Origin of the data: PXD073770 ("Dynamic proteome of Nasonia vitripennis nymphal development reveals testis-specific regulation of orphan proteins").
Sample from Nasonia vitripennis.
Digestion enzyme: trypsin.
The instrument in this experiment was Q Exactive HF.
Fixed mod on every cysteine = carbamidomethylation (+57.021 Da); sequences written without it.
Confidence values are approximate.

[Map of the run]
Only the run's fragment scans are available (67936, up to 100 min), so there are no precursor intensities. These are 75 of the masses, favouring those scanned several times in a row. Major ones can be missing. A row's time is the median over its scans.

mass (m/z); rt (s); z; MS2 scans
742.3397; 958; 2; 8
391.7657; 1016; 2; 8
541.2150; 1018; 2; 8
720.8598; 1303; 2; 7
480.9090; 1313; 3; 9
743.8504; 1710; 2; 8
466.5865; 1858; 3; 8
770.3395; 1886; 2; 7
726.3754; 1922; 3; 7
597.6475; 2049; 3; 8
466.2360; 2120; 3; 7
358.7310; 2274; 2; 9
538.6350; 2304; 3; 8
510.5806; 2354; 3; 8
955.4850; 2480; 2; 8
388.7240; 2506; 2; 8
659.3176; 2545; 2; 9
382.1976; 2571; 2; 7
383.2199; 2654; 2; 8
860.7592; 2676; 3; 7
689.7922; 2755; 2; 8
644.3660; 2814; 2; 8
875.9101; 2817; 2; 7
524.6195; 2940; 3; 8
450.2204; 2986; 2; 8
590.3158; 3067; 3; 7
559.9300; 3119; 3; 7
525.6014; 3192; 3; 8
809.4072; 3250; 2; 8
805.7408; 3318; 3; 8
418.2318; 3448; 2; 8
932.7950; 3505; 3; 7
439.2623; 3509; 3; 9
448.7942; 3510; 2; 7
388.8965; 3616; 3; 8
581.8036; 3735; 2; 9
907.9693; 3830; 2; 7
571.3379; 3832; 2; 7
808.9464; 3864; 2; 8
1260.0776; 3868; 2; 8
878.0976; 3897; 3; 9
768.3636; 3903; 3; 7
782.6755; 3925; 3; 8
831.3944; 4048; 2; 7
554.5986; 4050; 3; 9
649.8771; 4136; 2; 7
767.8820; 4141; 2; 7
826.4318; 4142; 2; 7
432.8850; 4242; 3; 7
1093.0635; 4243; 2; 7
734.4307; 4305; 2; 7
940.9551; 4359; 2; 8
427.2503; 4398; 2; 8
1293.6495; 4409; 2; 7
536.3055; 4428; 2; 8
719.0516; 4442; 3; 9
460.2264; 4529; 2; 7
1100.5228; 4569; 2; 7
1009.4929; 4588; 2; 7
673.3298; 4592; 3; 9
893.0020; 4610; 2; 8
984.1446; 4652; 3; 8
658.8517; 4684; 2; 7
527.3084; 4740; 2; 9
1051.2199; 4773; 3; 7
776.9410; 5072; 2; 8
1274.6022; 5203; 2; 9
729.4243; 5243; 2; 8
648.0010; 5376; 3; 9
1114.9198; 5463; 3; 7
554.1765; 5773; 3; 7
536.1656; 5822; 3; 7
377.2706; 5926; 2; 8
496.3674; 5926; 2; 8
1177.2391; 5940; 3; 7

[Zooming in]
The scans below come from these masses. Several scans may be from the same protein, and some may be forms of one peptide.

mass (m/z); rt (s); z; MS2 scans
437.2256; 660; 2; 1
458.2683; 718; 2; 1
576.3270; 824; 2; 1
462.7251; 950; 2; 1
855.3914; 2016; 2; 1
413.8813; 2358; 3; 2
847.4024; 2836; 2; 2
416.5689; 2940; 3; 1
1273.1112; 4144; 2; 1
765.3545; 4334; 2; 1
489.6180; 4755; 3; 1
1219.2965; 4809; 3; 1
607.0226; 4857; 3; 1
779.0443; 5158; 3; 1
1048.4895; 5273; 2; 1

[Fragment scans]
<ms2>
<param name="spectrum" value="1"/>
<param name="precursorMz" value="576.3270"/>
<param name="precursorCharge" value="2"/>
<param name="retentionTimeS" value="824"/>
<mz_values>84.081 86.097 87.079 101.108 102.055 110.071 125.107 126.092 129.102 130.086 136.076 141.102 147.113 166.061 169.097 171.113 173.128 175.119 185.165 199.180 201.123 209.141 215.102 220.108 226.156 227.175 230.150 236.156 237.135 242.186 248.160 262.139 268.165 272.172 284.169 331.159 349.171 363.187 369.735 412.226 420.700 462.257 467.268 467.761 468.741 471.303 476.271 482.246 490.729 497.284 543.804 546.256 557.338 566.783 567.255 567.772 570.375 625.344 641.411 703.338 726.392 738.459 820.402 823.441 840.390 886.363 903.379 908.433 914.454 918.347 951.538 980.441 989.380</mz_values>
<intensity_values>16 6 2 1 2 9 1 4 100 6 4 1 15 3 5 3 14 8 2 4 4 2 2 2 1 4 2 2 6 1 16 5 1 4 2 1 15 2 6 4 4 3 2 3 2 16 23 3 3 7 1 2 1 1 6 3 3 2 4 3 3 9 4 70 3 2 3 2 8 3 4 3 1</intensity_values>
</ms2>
Candidate peptides:
#1 SIKPTQPQPR (prob. 0.90)
Peak assignments: 84.08 immonium K-17, 86.10 immonium L/I, 101.11 immonium K, 173.13 a2, 175.12 y1, 201.12 b2, 272.17 y2, 412.23 y7^2, 467.27 y8-18^2, 467.76 y8-17^2, 476.27 y8^2, 497.28 y4, 625.34 y5, 726.39 y6, 823.44 y7, 951.54 y8

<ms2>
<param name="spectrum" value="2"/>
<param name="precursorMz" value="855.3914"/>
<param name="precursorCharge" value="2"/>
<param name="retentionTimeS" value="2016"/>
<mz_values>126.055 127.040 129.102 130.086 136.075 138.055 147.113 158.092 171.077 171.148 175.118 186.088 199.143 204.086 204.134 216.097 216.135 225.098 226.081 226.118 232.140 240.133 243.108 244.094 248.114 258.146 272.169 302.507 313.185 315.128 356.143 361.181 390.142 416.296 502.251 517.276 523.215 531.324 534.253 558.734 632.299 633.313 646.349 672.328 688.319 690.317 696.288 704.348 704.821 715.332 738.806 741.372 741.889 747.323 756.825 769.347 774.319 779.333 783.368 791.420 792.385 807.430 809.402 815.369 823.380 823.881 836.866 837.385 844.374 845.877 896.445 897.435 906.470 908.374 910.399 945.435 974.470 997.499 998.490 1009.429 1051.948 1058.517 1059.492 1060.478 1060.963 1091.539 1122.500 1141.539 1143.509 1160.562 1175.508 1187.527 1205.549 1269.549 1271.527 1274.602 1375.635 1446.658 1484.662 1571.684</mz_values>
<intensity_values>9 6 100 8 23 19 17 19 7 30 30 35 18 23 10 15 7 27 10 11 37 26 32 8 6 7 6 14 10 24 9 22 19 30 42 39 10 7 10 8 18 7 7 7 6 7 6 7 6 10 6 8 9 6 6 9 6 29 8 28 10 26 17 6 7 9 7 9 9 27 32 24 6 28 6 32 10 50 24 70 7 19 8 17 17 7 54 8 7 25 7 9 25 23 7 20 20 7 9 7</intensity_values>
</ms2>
Candidate peptides:
#1 VVNQM[Oxidation]LTEM[Oxidation]DGVEGR (prob. 0.99)
Peak assignments: 158.09 y1-17, 171.15 a2, 175.12 y1, 199.14 b2, 232.14 y2, 313.19 b3, 361.18 y3, 390.14 int. NQM[Oxidation], 517.28 y5, 632.30 y6, 715.33 y7-64, 747.32 y13-18^2, 779.33 y7, 844.37 y8-64, 908.37 y8, 1009.43 y9, 1060.48 b9-18, 1122.50 y10, 1175.51 b10-18, 1205.55 y11-64, 1269.55 y11

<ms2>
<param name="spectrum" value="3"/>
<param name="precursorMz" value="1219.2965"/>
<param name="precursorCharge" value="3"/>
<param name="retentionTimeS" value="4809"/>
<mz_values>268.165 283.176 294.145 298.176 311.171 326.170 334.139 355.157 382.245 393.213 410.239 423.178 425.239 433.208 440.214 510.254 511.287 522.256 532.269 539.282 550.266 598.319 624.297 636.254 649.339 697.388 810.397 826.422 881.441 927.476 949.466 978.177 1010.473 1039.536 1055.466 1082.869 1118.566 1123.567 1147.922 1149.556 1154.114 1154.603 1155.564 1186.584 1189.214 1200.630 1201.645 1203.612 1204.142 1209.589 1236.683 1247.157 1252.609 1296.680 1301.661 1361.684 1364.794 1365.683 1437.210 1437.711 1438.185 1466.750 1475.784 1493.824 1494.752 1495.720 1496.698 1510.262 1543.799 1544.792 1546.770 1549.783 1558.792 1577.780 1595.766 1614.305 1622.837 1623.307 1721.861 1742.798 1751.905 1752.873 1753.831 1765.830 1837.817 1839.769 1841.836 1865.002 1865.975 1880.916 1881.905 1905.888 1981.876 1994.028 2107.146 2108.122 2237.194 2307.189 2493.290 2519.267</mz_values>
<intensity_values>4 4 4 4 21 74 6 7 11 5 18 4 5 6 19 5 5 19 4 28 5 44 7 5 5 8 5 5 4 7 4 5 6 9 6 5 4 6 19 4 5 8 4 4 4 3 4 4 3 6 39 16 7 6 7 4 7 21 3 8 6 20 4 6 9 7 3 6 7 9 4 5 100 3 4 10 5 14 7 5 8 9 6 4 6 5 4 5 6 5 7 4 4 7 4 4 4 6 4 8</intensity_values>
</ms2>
Candidate peptides:
#1 VNPVEPSPNEVSVAEIEIEEEKPVLTEVPQEPK as its M+1 isotope (prob. 0.98)
Peak assignments: 283.18 a3, 294.15 b3-17, 311.17 b3, 326.17 int. PVE, 382.25 a4, 393.21 b4-17, 410.24 b4, 440.21 int. NPVE, 510.25 int. PVEPS, 511.29 a5, 522.26 b5-17, 539.28 b5, 598.32 y5, 624.30 int. PSPNEV, 697.39 y6, 826.42 y7, 927.48 y8, 1118.57 y19^2, 1147.92 y31^3, 1154.11 y20^2, 1236.68 y11, 1247.16 y22^2, 1296.68 y23^2, 1364.79 y12, 1466.75 y26^2, 1475.78 y13-18, 1493.82 y13, 1510.26 y27^2, 1549.78 y28-18^2, 1558.79 y28^2, 1577.78 b29^2, 1614.31 y29-18^2, 1622.84 y14, 1623.31 y29^2, 1751.91 y15, 1865.00 y16, 1994.03 y17, 2107.15 y18, 2307.19 y20, 2493.29 y22

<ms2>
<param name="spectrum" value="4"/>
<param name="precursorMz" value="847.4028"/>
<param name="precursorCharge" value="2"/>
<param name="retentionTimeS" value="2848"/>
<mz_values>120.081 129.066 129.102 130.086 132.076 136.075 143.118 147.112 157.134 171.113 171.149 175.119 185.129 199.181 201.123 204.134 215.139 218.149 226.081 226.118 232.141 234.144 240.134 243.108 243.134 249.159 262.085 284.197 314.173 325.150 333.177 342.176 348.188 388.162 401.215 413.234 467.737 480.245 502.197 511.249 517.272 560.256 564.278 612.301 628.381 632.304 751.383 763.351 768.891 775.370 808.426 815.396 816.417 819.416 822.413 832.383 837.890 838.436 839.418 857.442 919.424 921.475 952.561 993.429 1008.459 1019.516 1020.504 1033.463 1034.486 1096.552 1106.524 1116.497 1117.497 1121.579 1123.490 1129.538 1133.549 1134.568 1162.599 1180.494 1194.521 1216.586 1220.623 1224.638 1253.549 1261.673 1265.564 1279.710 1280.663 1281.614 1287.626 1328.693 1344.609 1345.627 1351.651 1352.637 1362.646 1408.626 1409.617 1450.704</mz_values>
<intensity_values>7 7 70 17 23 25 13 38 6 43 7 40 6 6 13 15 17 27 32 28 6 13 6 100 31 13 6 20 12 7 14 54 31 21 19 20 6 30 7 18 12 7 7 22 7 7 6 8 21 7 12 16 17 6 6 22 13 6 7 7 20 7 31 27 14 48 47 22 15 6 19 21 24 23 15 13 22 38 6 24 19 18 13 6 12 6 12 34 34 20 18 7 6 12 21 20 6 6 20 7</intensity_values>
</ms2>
Candidate peptides:
#1 NQVAM[Oxidation]NPNNTIFDAK as its M+1 isotope (prob. 0.90)
Peak assignments: 120.08 immonium F, 129.10 y1-18, 130.09 y1-17, 147.11 y1, 201.12 y2-17, 218.15 y2, 226.08 b2-17, 243.11 b2, 325.15 b3-17, 333.18 y3, 342.18 b3, 480.25 y4, 560.26 b5, 808.43 y7, 837.89 p-18^2, 1019.52 y9, 1133.55 y10, 1287.63 y12-64, 1351.65 y12, 1450.70 y13
Apparently also in the isolation window: VAIEVM[Oxidation]NSGYTYGSGK [z=2] - 171.11 b2, 204.13 y2, 284.20 b3, 348.19 y4, 511.25 y5, 612.30 y6, 832.38 y8, 1033.46 y10, 1180.49 y11, 1344.61 b12

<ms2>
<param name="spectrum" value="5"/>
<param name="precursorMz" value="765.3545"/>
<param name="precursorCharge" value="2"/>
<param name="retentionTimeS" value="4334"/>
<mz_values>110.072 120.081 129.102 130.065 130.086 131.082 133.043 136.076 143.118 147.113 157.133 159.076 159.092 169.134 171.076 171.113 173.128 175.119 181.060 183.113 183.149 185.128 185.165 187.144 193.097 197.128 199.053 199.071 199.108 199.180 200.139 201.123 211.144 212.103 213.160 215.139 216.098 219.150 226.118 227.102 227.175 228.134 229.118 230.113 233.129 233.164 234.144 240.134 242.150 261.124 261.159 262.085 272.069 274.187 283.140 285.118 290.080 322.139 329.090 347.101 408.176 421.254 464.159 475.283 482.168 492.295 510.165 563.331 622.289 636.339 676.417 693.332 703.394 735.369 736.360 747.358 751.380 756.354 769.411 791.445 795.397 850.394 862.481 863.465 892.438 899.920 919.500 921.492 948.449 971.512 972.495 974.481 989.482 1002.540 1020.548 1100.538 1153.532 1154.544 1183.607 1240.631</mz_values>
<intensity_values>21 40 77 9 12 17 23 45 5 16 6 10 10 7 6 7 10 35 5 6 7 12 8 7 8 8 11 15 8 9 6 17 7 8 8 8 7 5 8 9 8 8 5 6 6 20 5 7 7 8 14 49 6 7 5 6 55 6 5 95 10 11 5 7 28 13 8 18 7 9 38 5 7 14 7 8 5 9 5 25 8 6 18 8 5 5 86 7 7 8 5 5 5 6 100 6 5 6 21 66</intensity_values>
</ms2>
Candidate peptides:
#1 CEGYTGADLAAFVR (prob. 0.99)
Peak assignments: 120.08 immonium F, 131.08 int. TG-28, 133.04 a1, 136.08 immonium Y, 157.13 int. LA-28, 159.08 int. TG, 175.12 y1, 185.13 int. LA, 201.12 int. DL-28, 212.10 int. TGA-18, 229.12 int. DL, 230.11 int. TGA, 262.09 a2, 272.07 b2-18, 274.19 y2, 290.08 b2, 322.14 int. GYT, 329.09 b3-18, 347.10 b3, 421.25 y3, 482.17 a4, 492.30 y4, 510.17 b4, 563.33 y5, 676.42 y6, 756.35 p-18^2, 791.45 y7, 862.48 y8, 919.50 y9, 1002.54 y10-18, 1020.55 y10, 1183.61 y11, 1240.63 y12

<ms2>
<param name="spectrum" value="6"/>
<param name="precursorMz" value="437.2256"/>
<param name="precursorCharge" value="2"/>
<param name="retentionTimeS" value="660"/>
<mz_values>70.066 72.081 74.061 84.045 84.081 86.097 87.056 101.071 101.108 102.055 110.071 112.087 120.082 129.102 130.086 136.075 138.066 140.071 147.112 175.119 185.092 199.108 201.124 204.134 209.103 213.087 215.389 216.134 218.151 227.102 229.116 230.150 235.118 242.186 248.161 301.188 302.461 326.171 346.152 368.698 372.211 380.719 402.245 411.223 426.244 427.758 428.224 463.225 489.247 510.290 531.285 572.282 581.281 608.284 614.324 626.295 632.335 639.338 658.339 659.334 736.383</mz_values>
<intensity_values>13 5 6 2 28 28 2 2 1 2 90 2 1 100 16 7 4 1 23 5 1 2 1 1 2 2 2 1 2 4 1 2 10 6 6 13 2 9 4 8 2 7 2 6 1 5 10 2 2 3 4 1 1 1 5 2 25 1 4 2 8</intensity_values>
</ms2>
Candidate peptides:
#1 HPEVYTK (prob. 0.99)
Peak assignments: 70.07 immonium P, 72.08 immonium V, 74.06 immonium T, 84.05 immonium E-18, 84.08 immonium K-17, 101.11 immonium K, 102.06 immonium E, 110.07 immonium H, 129.10 y1-18, 130.09 y1-17, 136.08 immonium Y, 147.11 y1, 199.11 int. PE-28, 201.12 int. EV-28, 227.10 int. PE, 229.12 int. EV, 230.15 y2-18, 235.12 b2, 248.16 y2, 326.17 int. PEV, 346.15 b3-18, 368.70 y6^2, 411.22 y3, 428.22 p-18^2, 463.23 b4, 510.29 y4, 608.28 b5-18, 626.30 b5, 639.34 y5, 736.38 y6

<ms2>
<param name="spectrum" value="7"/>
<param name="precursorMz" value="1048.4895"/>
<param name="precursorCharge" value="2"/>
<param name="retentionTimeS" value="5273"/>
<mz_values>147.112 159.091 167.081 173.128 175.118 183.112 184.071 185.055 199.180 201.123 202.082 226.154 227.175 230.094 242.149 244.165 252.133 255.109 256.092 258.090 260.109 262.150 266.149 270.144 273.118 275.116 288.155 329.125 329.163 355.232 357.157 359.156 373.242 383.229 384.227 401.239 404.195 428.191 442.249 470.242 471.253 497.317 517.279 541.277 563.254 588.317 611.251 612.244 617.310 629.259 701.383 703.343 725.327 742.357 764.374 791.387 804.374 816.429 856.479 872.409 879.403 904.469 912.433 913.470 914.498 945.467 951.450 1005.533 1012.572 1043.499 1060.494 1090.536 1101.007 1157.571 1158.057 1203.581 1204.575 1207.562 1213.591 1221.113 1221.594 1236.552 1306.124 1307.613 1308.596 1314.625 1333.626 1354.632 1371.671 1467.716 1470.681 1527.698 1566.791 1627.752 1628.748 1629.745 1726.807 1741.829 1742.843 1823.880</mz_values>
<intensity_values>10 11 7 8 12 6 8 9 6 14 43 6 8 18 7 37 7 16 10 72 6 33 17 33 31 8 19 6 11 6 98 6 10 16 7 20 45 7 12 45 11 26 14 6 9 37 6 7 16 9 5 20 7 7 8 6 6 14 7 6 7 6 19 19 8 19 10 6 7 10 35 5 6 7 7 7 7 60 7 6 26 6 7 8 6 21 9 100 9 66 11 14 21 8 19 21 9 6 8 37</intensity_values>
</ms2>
Candidate peptides:
#1 NSAPCVIFFDELDALCPK (prob. 0.90)
Peak assignments: 147.11 y1, 184.07 b2-18, 185.06 b2-17, 202.08 b2, 226.15 y2-18, 230.09 int. PC-28, 244.17 y2, 255.11 b3-18, 256.09 b3-17, 258.09 int. PC, 273.12 b3, 329.13 int. APC, 357.16 int. PCV, 404.20 y3, 470.24 int. PCVI, 517.28 y4, 588.32 y5, 612.24 b6-17, 617.31 int. PCVIF, 703.34 y6, 725.33 b7-17, 742.36 b7, 764.37 int. PCVIFF, 816.43 y7, 912.43 y15^2, 945.47 y8, 1060.49 y9, 1207.56 y10, 1354.63 y11, 1467.72 y12, 1566.79 y13, 1726.81 y14, 1823.88 y15

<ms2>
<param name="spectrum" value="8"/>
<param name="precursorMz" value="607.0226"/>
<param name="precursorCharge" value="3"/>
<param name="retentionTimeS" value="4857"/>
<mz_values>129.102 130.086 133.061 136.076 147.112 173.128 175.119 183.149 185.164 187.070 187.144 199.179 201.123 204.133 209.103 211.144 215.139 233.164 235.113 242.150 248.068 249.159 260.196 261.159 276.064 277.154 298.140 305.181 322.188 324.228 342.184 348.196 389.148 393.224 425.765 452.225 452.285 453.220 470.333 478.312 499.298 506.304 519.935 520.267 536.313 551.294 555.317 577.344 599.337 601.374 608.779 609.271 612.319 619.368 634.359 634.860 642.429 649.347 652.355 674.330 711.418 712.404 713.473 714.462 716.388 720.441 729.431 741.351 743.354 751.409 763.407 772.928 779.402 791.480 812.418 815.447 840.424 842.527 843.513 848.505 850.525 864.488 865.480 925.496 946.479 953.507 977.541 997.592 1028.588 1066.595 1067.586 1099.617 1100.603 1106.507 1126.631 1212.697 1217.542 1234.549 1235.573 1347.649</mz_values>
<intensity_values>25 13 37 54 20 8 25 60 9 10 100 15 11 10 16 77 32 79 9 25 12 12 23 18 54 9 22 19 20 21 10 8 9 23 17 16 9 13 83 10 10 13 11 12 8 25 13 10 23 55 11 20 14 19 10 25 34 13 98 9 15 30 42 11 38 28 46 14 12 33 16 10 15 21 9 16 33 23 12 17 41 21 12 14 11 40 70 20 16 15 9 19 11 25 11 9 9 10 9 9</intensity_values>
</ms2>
Candidate peptides:
#1 TLLAHAIAGELQMPLLK (prob. 0.99)
Peak assignments: 129.10 y1-18, 130.09 y1-17, 147.11 y1, 187.14 y3^2, 215.14 b2, 242.15 int. IAG, 260.20 y2, 322.19 int. LAH, 324.23 int. PLL, 342.18 int. MPL, 393.22 int. LAHA, 470.33 y4, 536.31 b5, 601.37 y5, 712.40 y6-17, 720.44 b7, 729.43 y6, 791.48 b8, 848.51 b9, 977.54 b10, 1028.59 y9, 1099.62 y10, 1212.70 y11
Apparently also in the isolation window: DCLYAAEFHAGLLALR [z=3] - 175.12 y1, 276.06 b2, 389.15 b3, 642.43 y6, 850.53 y8, 997.59 y9, 1126.63 y10

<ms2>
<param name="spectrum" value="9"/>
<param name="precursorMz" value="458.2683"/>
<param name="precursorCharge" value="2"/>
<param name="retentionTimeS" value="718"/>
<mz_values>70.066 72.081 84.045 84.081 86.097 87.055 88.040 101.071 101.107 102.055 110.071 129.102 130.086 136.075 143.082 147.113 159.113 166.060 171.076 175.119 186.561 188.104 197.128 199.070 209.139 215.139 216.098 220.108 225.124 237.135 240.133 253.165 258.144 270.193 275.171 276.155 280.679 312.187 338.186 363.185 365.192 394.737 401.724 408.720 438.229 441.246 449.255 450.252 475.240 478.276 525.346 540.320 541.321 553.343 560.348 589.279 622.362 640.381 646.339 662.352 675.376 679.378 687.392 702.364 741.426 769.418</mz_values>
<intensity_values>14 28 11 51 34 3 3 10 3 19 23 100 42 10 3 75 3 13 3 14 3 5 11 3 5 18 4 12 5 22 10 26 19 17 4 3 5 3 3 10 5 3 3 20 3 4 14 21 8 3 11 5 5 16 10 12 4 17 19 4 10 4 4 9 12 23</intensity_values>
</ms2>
Candidate peptides:
#1 IRPSVSEK (prob. 0.99)
Peak assignments: 70.07 immonium P, 72.08 immonium V, 84.05 immonium E-18, 84.08 immonium K-17, 86.10 immonium L/I, 101.11 immonium K, 102.06 immonium E, 129.10 y1-18, 130.09 y1-17, 147.11 y1, 253.17 b2-17, 258.14 y2-18, 270.19 b2, 276.16 y2, 363.19 y3, 401.72 y7^2, 525.35 a5, 553.34 b5, 622.36 b6-18, 640.38 b6, 646.34 y6, 741.43 a7, 769.42 b7

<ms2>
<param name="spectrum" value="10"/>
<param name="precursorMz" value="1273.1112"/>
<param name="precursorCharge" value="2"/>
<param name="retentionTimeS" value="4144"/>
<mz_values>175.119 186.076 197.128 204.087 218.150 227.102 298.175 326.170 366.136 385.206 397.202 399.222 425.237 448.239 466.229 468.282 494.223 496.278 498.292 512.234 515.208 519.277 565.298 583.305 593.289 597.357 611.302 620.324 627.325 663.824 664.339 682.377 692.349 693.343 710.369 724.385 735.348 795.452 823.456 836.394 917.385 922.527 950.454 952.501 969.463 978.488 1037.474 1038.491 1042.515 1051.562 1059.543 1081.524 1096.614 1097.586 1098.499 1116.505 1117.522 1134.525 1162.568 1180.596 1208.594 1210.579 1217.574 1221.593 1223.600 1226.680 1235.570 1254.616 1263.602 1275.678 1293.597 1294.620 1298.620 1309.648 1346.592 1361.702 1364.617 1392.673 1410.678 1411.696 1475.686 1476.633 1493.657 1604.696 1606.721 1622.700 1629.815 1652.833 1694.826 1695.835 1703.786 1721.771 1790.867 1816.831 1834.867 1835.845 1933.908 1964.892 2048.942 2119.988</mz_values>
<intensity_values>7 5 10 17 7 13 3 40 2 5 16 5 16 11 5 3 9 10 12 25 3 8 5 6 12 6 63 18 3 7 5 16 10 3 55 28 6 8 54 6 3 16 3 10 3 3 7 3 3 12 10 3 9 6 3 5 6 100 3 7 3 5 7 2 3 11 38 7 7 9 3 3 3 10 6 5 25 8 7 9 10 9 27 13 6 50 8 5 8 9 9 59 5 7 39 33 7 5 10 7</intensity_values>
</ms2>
Candidate peptides:
#1 VPEVADVIVEEETPSNTDTATEAK as its M+1 isotope (prob. 0.99)
Peak assignments: 197.13 b2, 218.15 y2, 227.10 int. PE, 298.18 a3, 326.17 b3, 385.21 int. VADV, 399.22 int. ADVI, 425.24 b4, 448.24 y4, 468.28 a5, 496.28 b5, 512.23 int. PEVAD, 515.21 int. PSNTD, 519.28 y5, 583.31 a6, 593.29 b6-18, 611.30 b6, 620.32 y6, 682.38 a7, 710.37 b7, 735.35 y7, 823.46 b8, 836.39 y8, 922.53 b9, 1037.47 y10, 1051.56 b10, 1116.51 y11-18, 1134.53 y11, 1180.60 b11, 1217.57 y12-18, 1235.57 y12, 1263.60 p-18^2, 1309.65 b12, 1346.59 y13-18, 1364.62 y13, 1392.67 b13-18, 1476.63 y14-17, 1493.66 y14, 1604.70 y15-18, 1622.70 y15, 1721.77 y16, 1816.83 y17-18, 1834.87 y17, 1933.91 y18, 2048.94 y19, 2119.99 y20

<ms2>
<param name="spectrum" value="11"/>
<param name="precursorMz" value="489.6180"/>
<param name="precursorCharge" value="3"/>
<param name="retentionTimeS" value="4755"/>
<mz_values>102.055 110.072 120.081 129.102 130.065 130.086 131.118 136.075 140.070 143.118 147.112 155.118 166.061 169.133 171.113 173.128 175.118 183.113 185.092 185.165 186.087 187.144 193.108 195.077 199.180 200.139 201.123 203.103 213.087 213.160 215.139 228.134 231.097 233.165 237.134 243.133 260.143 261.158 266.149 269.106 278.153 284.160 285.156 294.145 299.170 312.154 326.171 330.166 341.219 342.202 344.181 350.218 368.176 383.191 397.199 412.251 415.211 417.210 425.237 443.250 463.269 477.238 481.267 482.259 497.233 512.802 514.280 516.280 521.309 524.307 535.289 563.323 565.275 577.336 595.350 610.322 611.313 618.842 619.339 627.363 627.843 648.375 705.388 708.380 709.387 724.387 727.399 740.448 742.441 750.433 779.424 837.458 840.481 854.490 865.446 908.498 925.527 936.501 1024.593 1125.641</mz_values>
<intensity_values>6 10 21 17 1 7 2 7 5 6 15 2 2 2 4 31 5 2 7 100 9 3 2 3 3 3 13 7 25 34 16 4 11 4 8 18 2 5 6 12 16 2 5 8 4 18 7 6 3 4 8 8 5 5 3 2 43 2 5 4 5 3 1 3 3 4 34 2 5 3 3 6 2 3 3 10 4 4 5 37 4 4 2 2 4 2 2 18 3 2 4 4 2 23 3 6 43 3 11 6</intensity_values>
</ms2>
Candidate peptides:
#1 VLETVANLLVHMK (prob. 0.99)
Peak assignments: 102.06 immonium E, 110.07 immonium H, 129.10 y1-18, 130.09 y1-17, 143.12 int. VA-28, 147.11 y1, 171.11 int. VA, 173.13 int. TV-28, 183.11 int. TV-18, 185.17 a2, 186.09 int. AN, 200.14 int. NL-28, 201.12 int. TV, 203.10 int. ET-28, 213.09 int. ET-18, 213.16 b2, 215.14 int. LE-28, 228.13 int. NL, 231.10 int. ET, 237.13 int. VH, 243.13 int. LE, 260.14 y2-18, 269.11 int. HM, 278.15 y2, 285.16 int. VAN, 299.17 int. ANL, 312.15 int. ETV-18, 326.17 int. LET-18, 330.17 int. ETV, 341.22 int. NLL, 342.20 b3, 344.18 int. LET, 350.22 int. LVH, 368.18 int. VHM, 397.20 y3-18, 415.21 y3, 425.24 b4-18, 443.25 b4, 463.27 y8^2, 512.80 y9^2, 514.28 y4, 524.31 b5-18, 563.32 y10^2, 595.35 b11^2, 618.84 y11-18^2, 619.34 y11-17^2, 627.36 y5, 627.84 y11^2, 709.39 b7-18, 727.40 b7, 740.45 y6, 837.46 y7-17, 840.48 b8, 854.49 y7, 908.50 y8-17, 925.53 y8, 1024.59 y9, 1125.64 y10

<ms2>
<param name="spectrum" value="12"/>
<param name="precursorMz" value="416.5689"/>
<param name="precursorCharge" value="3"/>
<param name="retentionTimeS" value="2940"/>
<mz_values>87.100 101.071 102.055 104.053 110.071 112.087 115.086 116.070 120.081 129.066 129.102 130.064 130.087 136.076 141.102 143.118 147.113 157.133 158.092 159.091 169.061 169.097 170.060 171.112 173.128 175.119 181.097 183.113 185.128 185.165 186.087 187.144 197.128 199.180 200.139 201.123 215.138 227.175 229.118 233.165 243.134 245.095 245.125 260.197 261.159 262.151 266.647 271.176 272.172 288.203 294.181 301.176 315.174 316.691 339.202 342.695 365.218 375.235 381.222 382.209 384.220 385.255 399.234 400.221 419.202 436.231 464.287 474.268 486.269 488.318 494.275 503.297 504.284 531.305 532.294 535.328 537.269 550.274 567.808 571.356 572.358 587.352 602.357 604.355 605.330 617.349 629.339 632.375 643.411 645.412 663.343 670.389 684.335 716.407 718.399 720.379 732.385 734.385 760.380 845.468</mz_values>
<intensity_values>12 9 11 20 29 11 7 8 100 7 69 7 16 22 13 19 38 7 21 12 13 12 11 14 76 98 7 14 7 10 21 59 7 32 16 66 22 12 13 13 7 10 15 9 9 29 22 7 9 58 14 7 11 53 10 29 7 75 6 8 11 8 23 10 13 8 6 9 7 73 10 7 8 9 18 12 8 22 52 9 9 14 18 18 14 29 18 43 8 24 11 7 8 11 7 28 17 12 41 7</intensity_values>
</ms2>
Candidate peptides:
#1 IFRDPMIISR (prob. 0.99)
Peak assignments: 104.05 immonium M, 112.09 immonium R-17, 120.08 immonium F, 158.09 y1-17, 175.12 y1, 233.17 a2, 245.13 y2-17, 261.16 b2, 262.15 y2, 266.65 b4^2, 301.18 y5-18^2, 315.17 b5^2, 375.24 y3, 419.20 int. FRD, 488.32 y4, 494.28 y8^2, 567.81 y9^2, 629.34 b5, 716.41 y6, 732.39 a6, 760.38 b6

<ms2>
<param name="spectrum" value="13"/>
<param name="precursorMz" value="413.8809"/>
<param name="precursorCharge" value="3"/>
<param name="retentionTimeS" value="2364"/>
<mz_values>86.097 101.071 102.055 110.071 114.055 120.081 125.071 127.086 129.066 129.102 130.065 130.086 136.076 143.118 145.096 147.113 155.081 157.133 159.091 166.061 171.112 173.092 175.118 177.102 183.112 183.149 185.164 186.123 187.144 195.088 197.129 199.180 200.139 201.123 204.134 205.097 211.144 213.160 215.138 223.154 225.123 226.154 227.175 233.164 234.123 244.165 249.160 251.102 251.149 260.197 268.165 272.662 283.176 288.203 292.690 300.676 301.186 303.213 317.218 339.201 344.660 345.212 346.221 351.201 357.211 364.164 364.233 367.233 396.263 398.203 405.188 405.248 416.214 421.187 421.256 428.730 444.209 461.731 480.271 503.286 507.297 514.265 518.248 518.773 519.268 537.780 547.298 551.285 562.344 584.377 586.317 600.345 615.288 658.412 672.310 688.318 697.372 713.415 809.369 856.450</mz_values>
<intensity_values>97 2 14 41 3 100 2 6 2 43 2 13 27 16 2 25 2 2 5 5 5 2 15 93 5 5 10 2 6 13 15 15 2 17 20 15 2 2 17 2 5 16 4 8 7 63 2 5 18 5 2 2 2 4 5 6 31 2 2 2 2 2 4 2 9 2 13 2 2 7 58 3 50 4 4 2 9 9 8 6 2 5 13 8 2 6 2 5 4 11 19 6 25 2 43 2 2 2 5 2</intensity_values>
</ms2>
Candidate peptides:
#1 GFLLHGPPGCGK (prob. 0.99)
Peak assignments: 86.10 immonium L/I, 110.07 immonium H, 120.08 immonium F, 127.09 int. GP-28, 129.10 y1-18, 130.09 y1-17, 147.11 y1, 155.08 int. GP, 177.10 a2, 186.12 y2-18, 195.09 int. HG, 199.18 int. LL-28, 204.13 y2, 205.10 b2, 223.15 int. LH-28, 227.18 int. LL, 251.15 int. LH, 364.16 y3, 364.23 int. LLH, 405.19 y8^2, 421.19 y4, 421.26 int. LLHG, 461.73 y9^2, 615.29 y6, 672.31 y7, 809.37 y8

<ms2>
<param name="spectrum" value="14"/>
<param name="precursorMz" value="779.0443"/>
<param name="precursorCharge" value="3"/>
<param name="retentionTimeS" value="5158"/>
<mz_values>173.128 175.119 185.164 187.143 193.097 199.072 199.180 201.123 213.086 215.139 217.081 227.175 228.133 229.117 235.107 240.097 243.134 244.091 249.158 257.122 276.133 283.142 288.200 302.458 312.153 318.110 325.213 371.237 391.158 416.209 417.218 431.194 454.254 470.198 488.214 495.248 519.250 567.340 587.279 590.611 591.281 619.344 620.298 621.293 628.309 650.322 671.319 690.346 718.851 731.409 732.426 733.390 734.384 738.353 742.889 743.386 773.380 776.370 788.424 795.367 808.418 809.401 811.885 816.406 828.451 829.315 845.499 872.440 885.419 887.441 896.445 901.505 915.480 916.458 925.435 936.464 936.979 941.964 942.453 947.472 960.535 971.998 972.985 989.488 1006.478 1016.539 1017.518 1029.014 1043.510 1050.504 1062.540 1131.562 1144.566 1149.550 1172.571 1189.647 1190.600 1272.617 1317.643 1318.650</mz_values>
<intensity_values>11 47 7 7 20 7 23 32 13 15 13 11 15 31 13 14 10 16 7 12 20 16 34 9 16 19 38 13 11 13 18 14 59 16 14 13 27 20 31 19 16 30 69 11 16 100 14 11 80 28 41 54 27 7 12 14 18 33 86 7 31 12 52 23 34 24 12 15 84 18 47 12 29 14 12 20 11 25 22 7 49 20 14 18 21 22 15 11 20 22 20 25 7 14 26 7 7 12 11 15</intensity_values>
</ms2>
Candidate peptides:
#1 EGFATVPDVTWDDIGSLQDIR as its M+1 isotope (prob. 0.90)
Peak assignments: 175.12 y1, 288.20 y2, 488.21 b5-18, 587.28 b6-18, 650.32 y11-18^2, 731.41 y6, 788.42 y7, 901.51 y8, 1016.54 y9, 1131.56 y10, 1317.64 y11, 1318.65 y11 13C

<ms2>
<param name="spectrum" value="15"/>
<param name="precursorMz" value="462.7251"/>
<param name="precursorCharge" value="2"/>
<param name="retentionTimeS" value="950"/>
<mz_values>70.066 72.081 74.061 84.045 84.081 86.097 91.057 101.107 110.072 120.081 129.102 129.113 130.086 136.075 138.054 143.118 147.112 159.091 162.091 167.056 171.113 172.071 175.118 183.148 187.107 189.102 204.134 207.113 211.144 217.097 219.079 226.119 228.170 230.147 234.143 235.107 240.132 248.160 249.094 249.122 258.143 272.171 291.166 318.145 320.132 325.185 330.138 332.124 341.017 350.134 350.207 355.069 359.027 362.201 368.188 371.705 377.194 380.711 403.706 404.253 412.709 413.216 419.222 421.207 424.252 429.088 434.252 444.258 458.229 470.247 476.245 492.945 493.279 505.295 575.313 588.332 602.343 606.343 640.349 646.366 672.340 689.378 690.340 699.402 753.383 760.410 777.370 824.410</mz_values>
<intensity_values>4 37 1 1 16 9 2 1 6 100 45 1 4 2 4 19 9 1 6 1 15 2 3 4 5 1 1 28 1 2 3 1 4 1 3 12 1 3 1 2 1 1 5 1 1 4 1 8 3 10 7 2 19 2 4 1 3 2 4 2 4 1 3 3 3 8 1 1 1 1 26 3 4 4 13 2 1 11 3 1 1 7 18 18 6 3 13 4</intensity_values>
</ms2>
Candidate peptides:
#1 FSDVGGNTK (prob. 0.99)
Peak assignments: 72.08 immonium V, 74.06 immonium T, 84.08 immonium K-17, 101.11 immonium K, 120.08 immonium F, 129.10 y1-18, 130.09 y1-17, 147.11 y1, 172.07 int. GN, 207.11 a2, 217.10 b2-18, 230.15 y2-18, 235.11 b2, 248.16 y2, 330.14 int. GGNT, 332.12 b3-18, 350.13 b3, 362.20 y3, 419.22 y4, 476.25 y5, 575.31 y6, 690.34 y7, 777.37 y8
Apparently also in the isolation window: VAM[Oxidation]TTLGSK [z=2] - 171.11 b2, 234.14 y2, 291.17 y3, 318.15 b3, 505.30 y5, 606.34 y6, 753.38 y7

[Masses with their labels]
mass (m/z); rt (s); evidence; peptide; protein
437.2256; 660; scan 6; HPEVYTK; AAA+ ATPase domain-containing protein (A0A7M7QEI5)
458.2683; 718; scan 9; IRPSVSEK; AAA+ ATPase domain-containing protein (A0A7M7QEI5)
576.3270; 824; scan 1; SIKPTQPQPR; AAA+ ATPase domain-containing protein (A0A7M7QEI5)
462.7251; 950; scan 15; FSDVGGNTK; AAA+ ATPase domain-containing protein (A0A7M7QEI5)
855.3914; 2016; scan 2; VVNQM[Oxidation]LTEM[Oxidation]DGVEGR; AAA+ ATPase domain-containing protein (A0A7M7QEI5)
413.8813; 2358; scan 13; GFLLHGPPGCGK; AAA+ ATPase domain-containing protein (A0A7M7QEI5)
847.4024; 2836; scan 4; NQVAM[Oxidation]NPNNTIFDAK as its M+1 isotope; Heat shock 70 kDa protein cognate 4 (A0A7M6UWG2)
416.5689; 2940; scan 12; IFRDPMIISR; AAA+ ATPase domain-containing protein (A0A7M7QEI5)
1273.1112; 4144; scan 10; VPEVADVIVEEETPSNTDTATEAK as its M+1 isotope; AAA+ ATPase domain-containing protein (A0A7M7QEI5)
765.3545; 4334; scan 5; CEGYTGADLAAFVR; AAA+ ATPase domain-containing protein (A0A7M7QEI5)
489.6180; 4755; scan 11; VLETVANLLVHMK; AAA+ ATPase domain-containing protein (A0A7M7QEI5)
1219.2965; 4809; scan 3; VNPVEPSPNEVSVAEIEIEEEKPVLTEVPQEPK as its M+1 isotope; AAA+ ATPase domain-containing protein (A0A7M7QEI5)
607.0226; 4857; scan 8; TLLAHAIAGELQMPLLK; AAA+ ATPase domain-containing protein (A0A7M7QEI5)
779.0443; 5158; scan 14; EGFATVPDVTWDDIGSLQDIR as its M+1 isotope; AAA+ ATPase domain-containing protein (A0A7M7QEI5)
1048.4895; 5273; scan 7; NSAPCVIFFDELDALCPK; AAA+ ATPase domain-containing protein (A0A7M7QEI5)

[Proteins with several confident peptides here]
- Scans 1, 2, 3, 5, 6, 7, 8, 9, 10, 11, 12, 13, 14 and 15: 14 peptides of AAA+ ATPase domain-containing protein (A0A7M7QEI5). These scans cover residues 30-39, 49-58, 276-304, 312-340, 513-569, 727-747, 829-846, 858-872, 942-955 and 987-994 of its 1033 residues.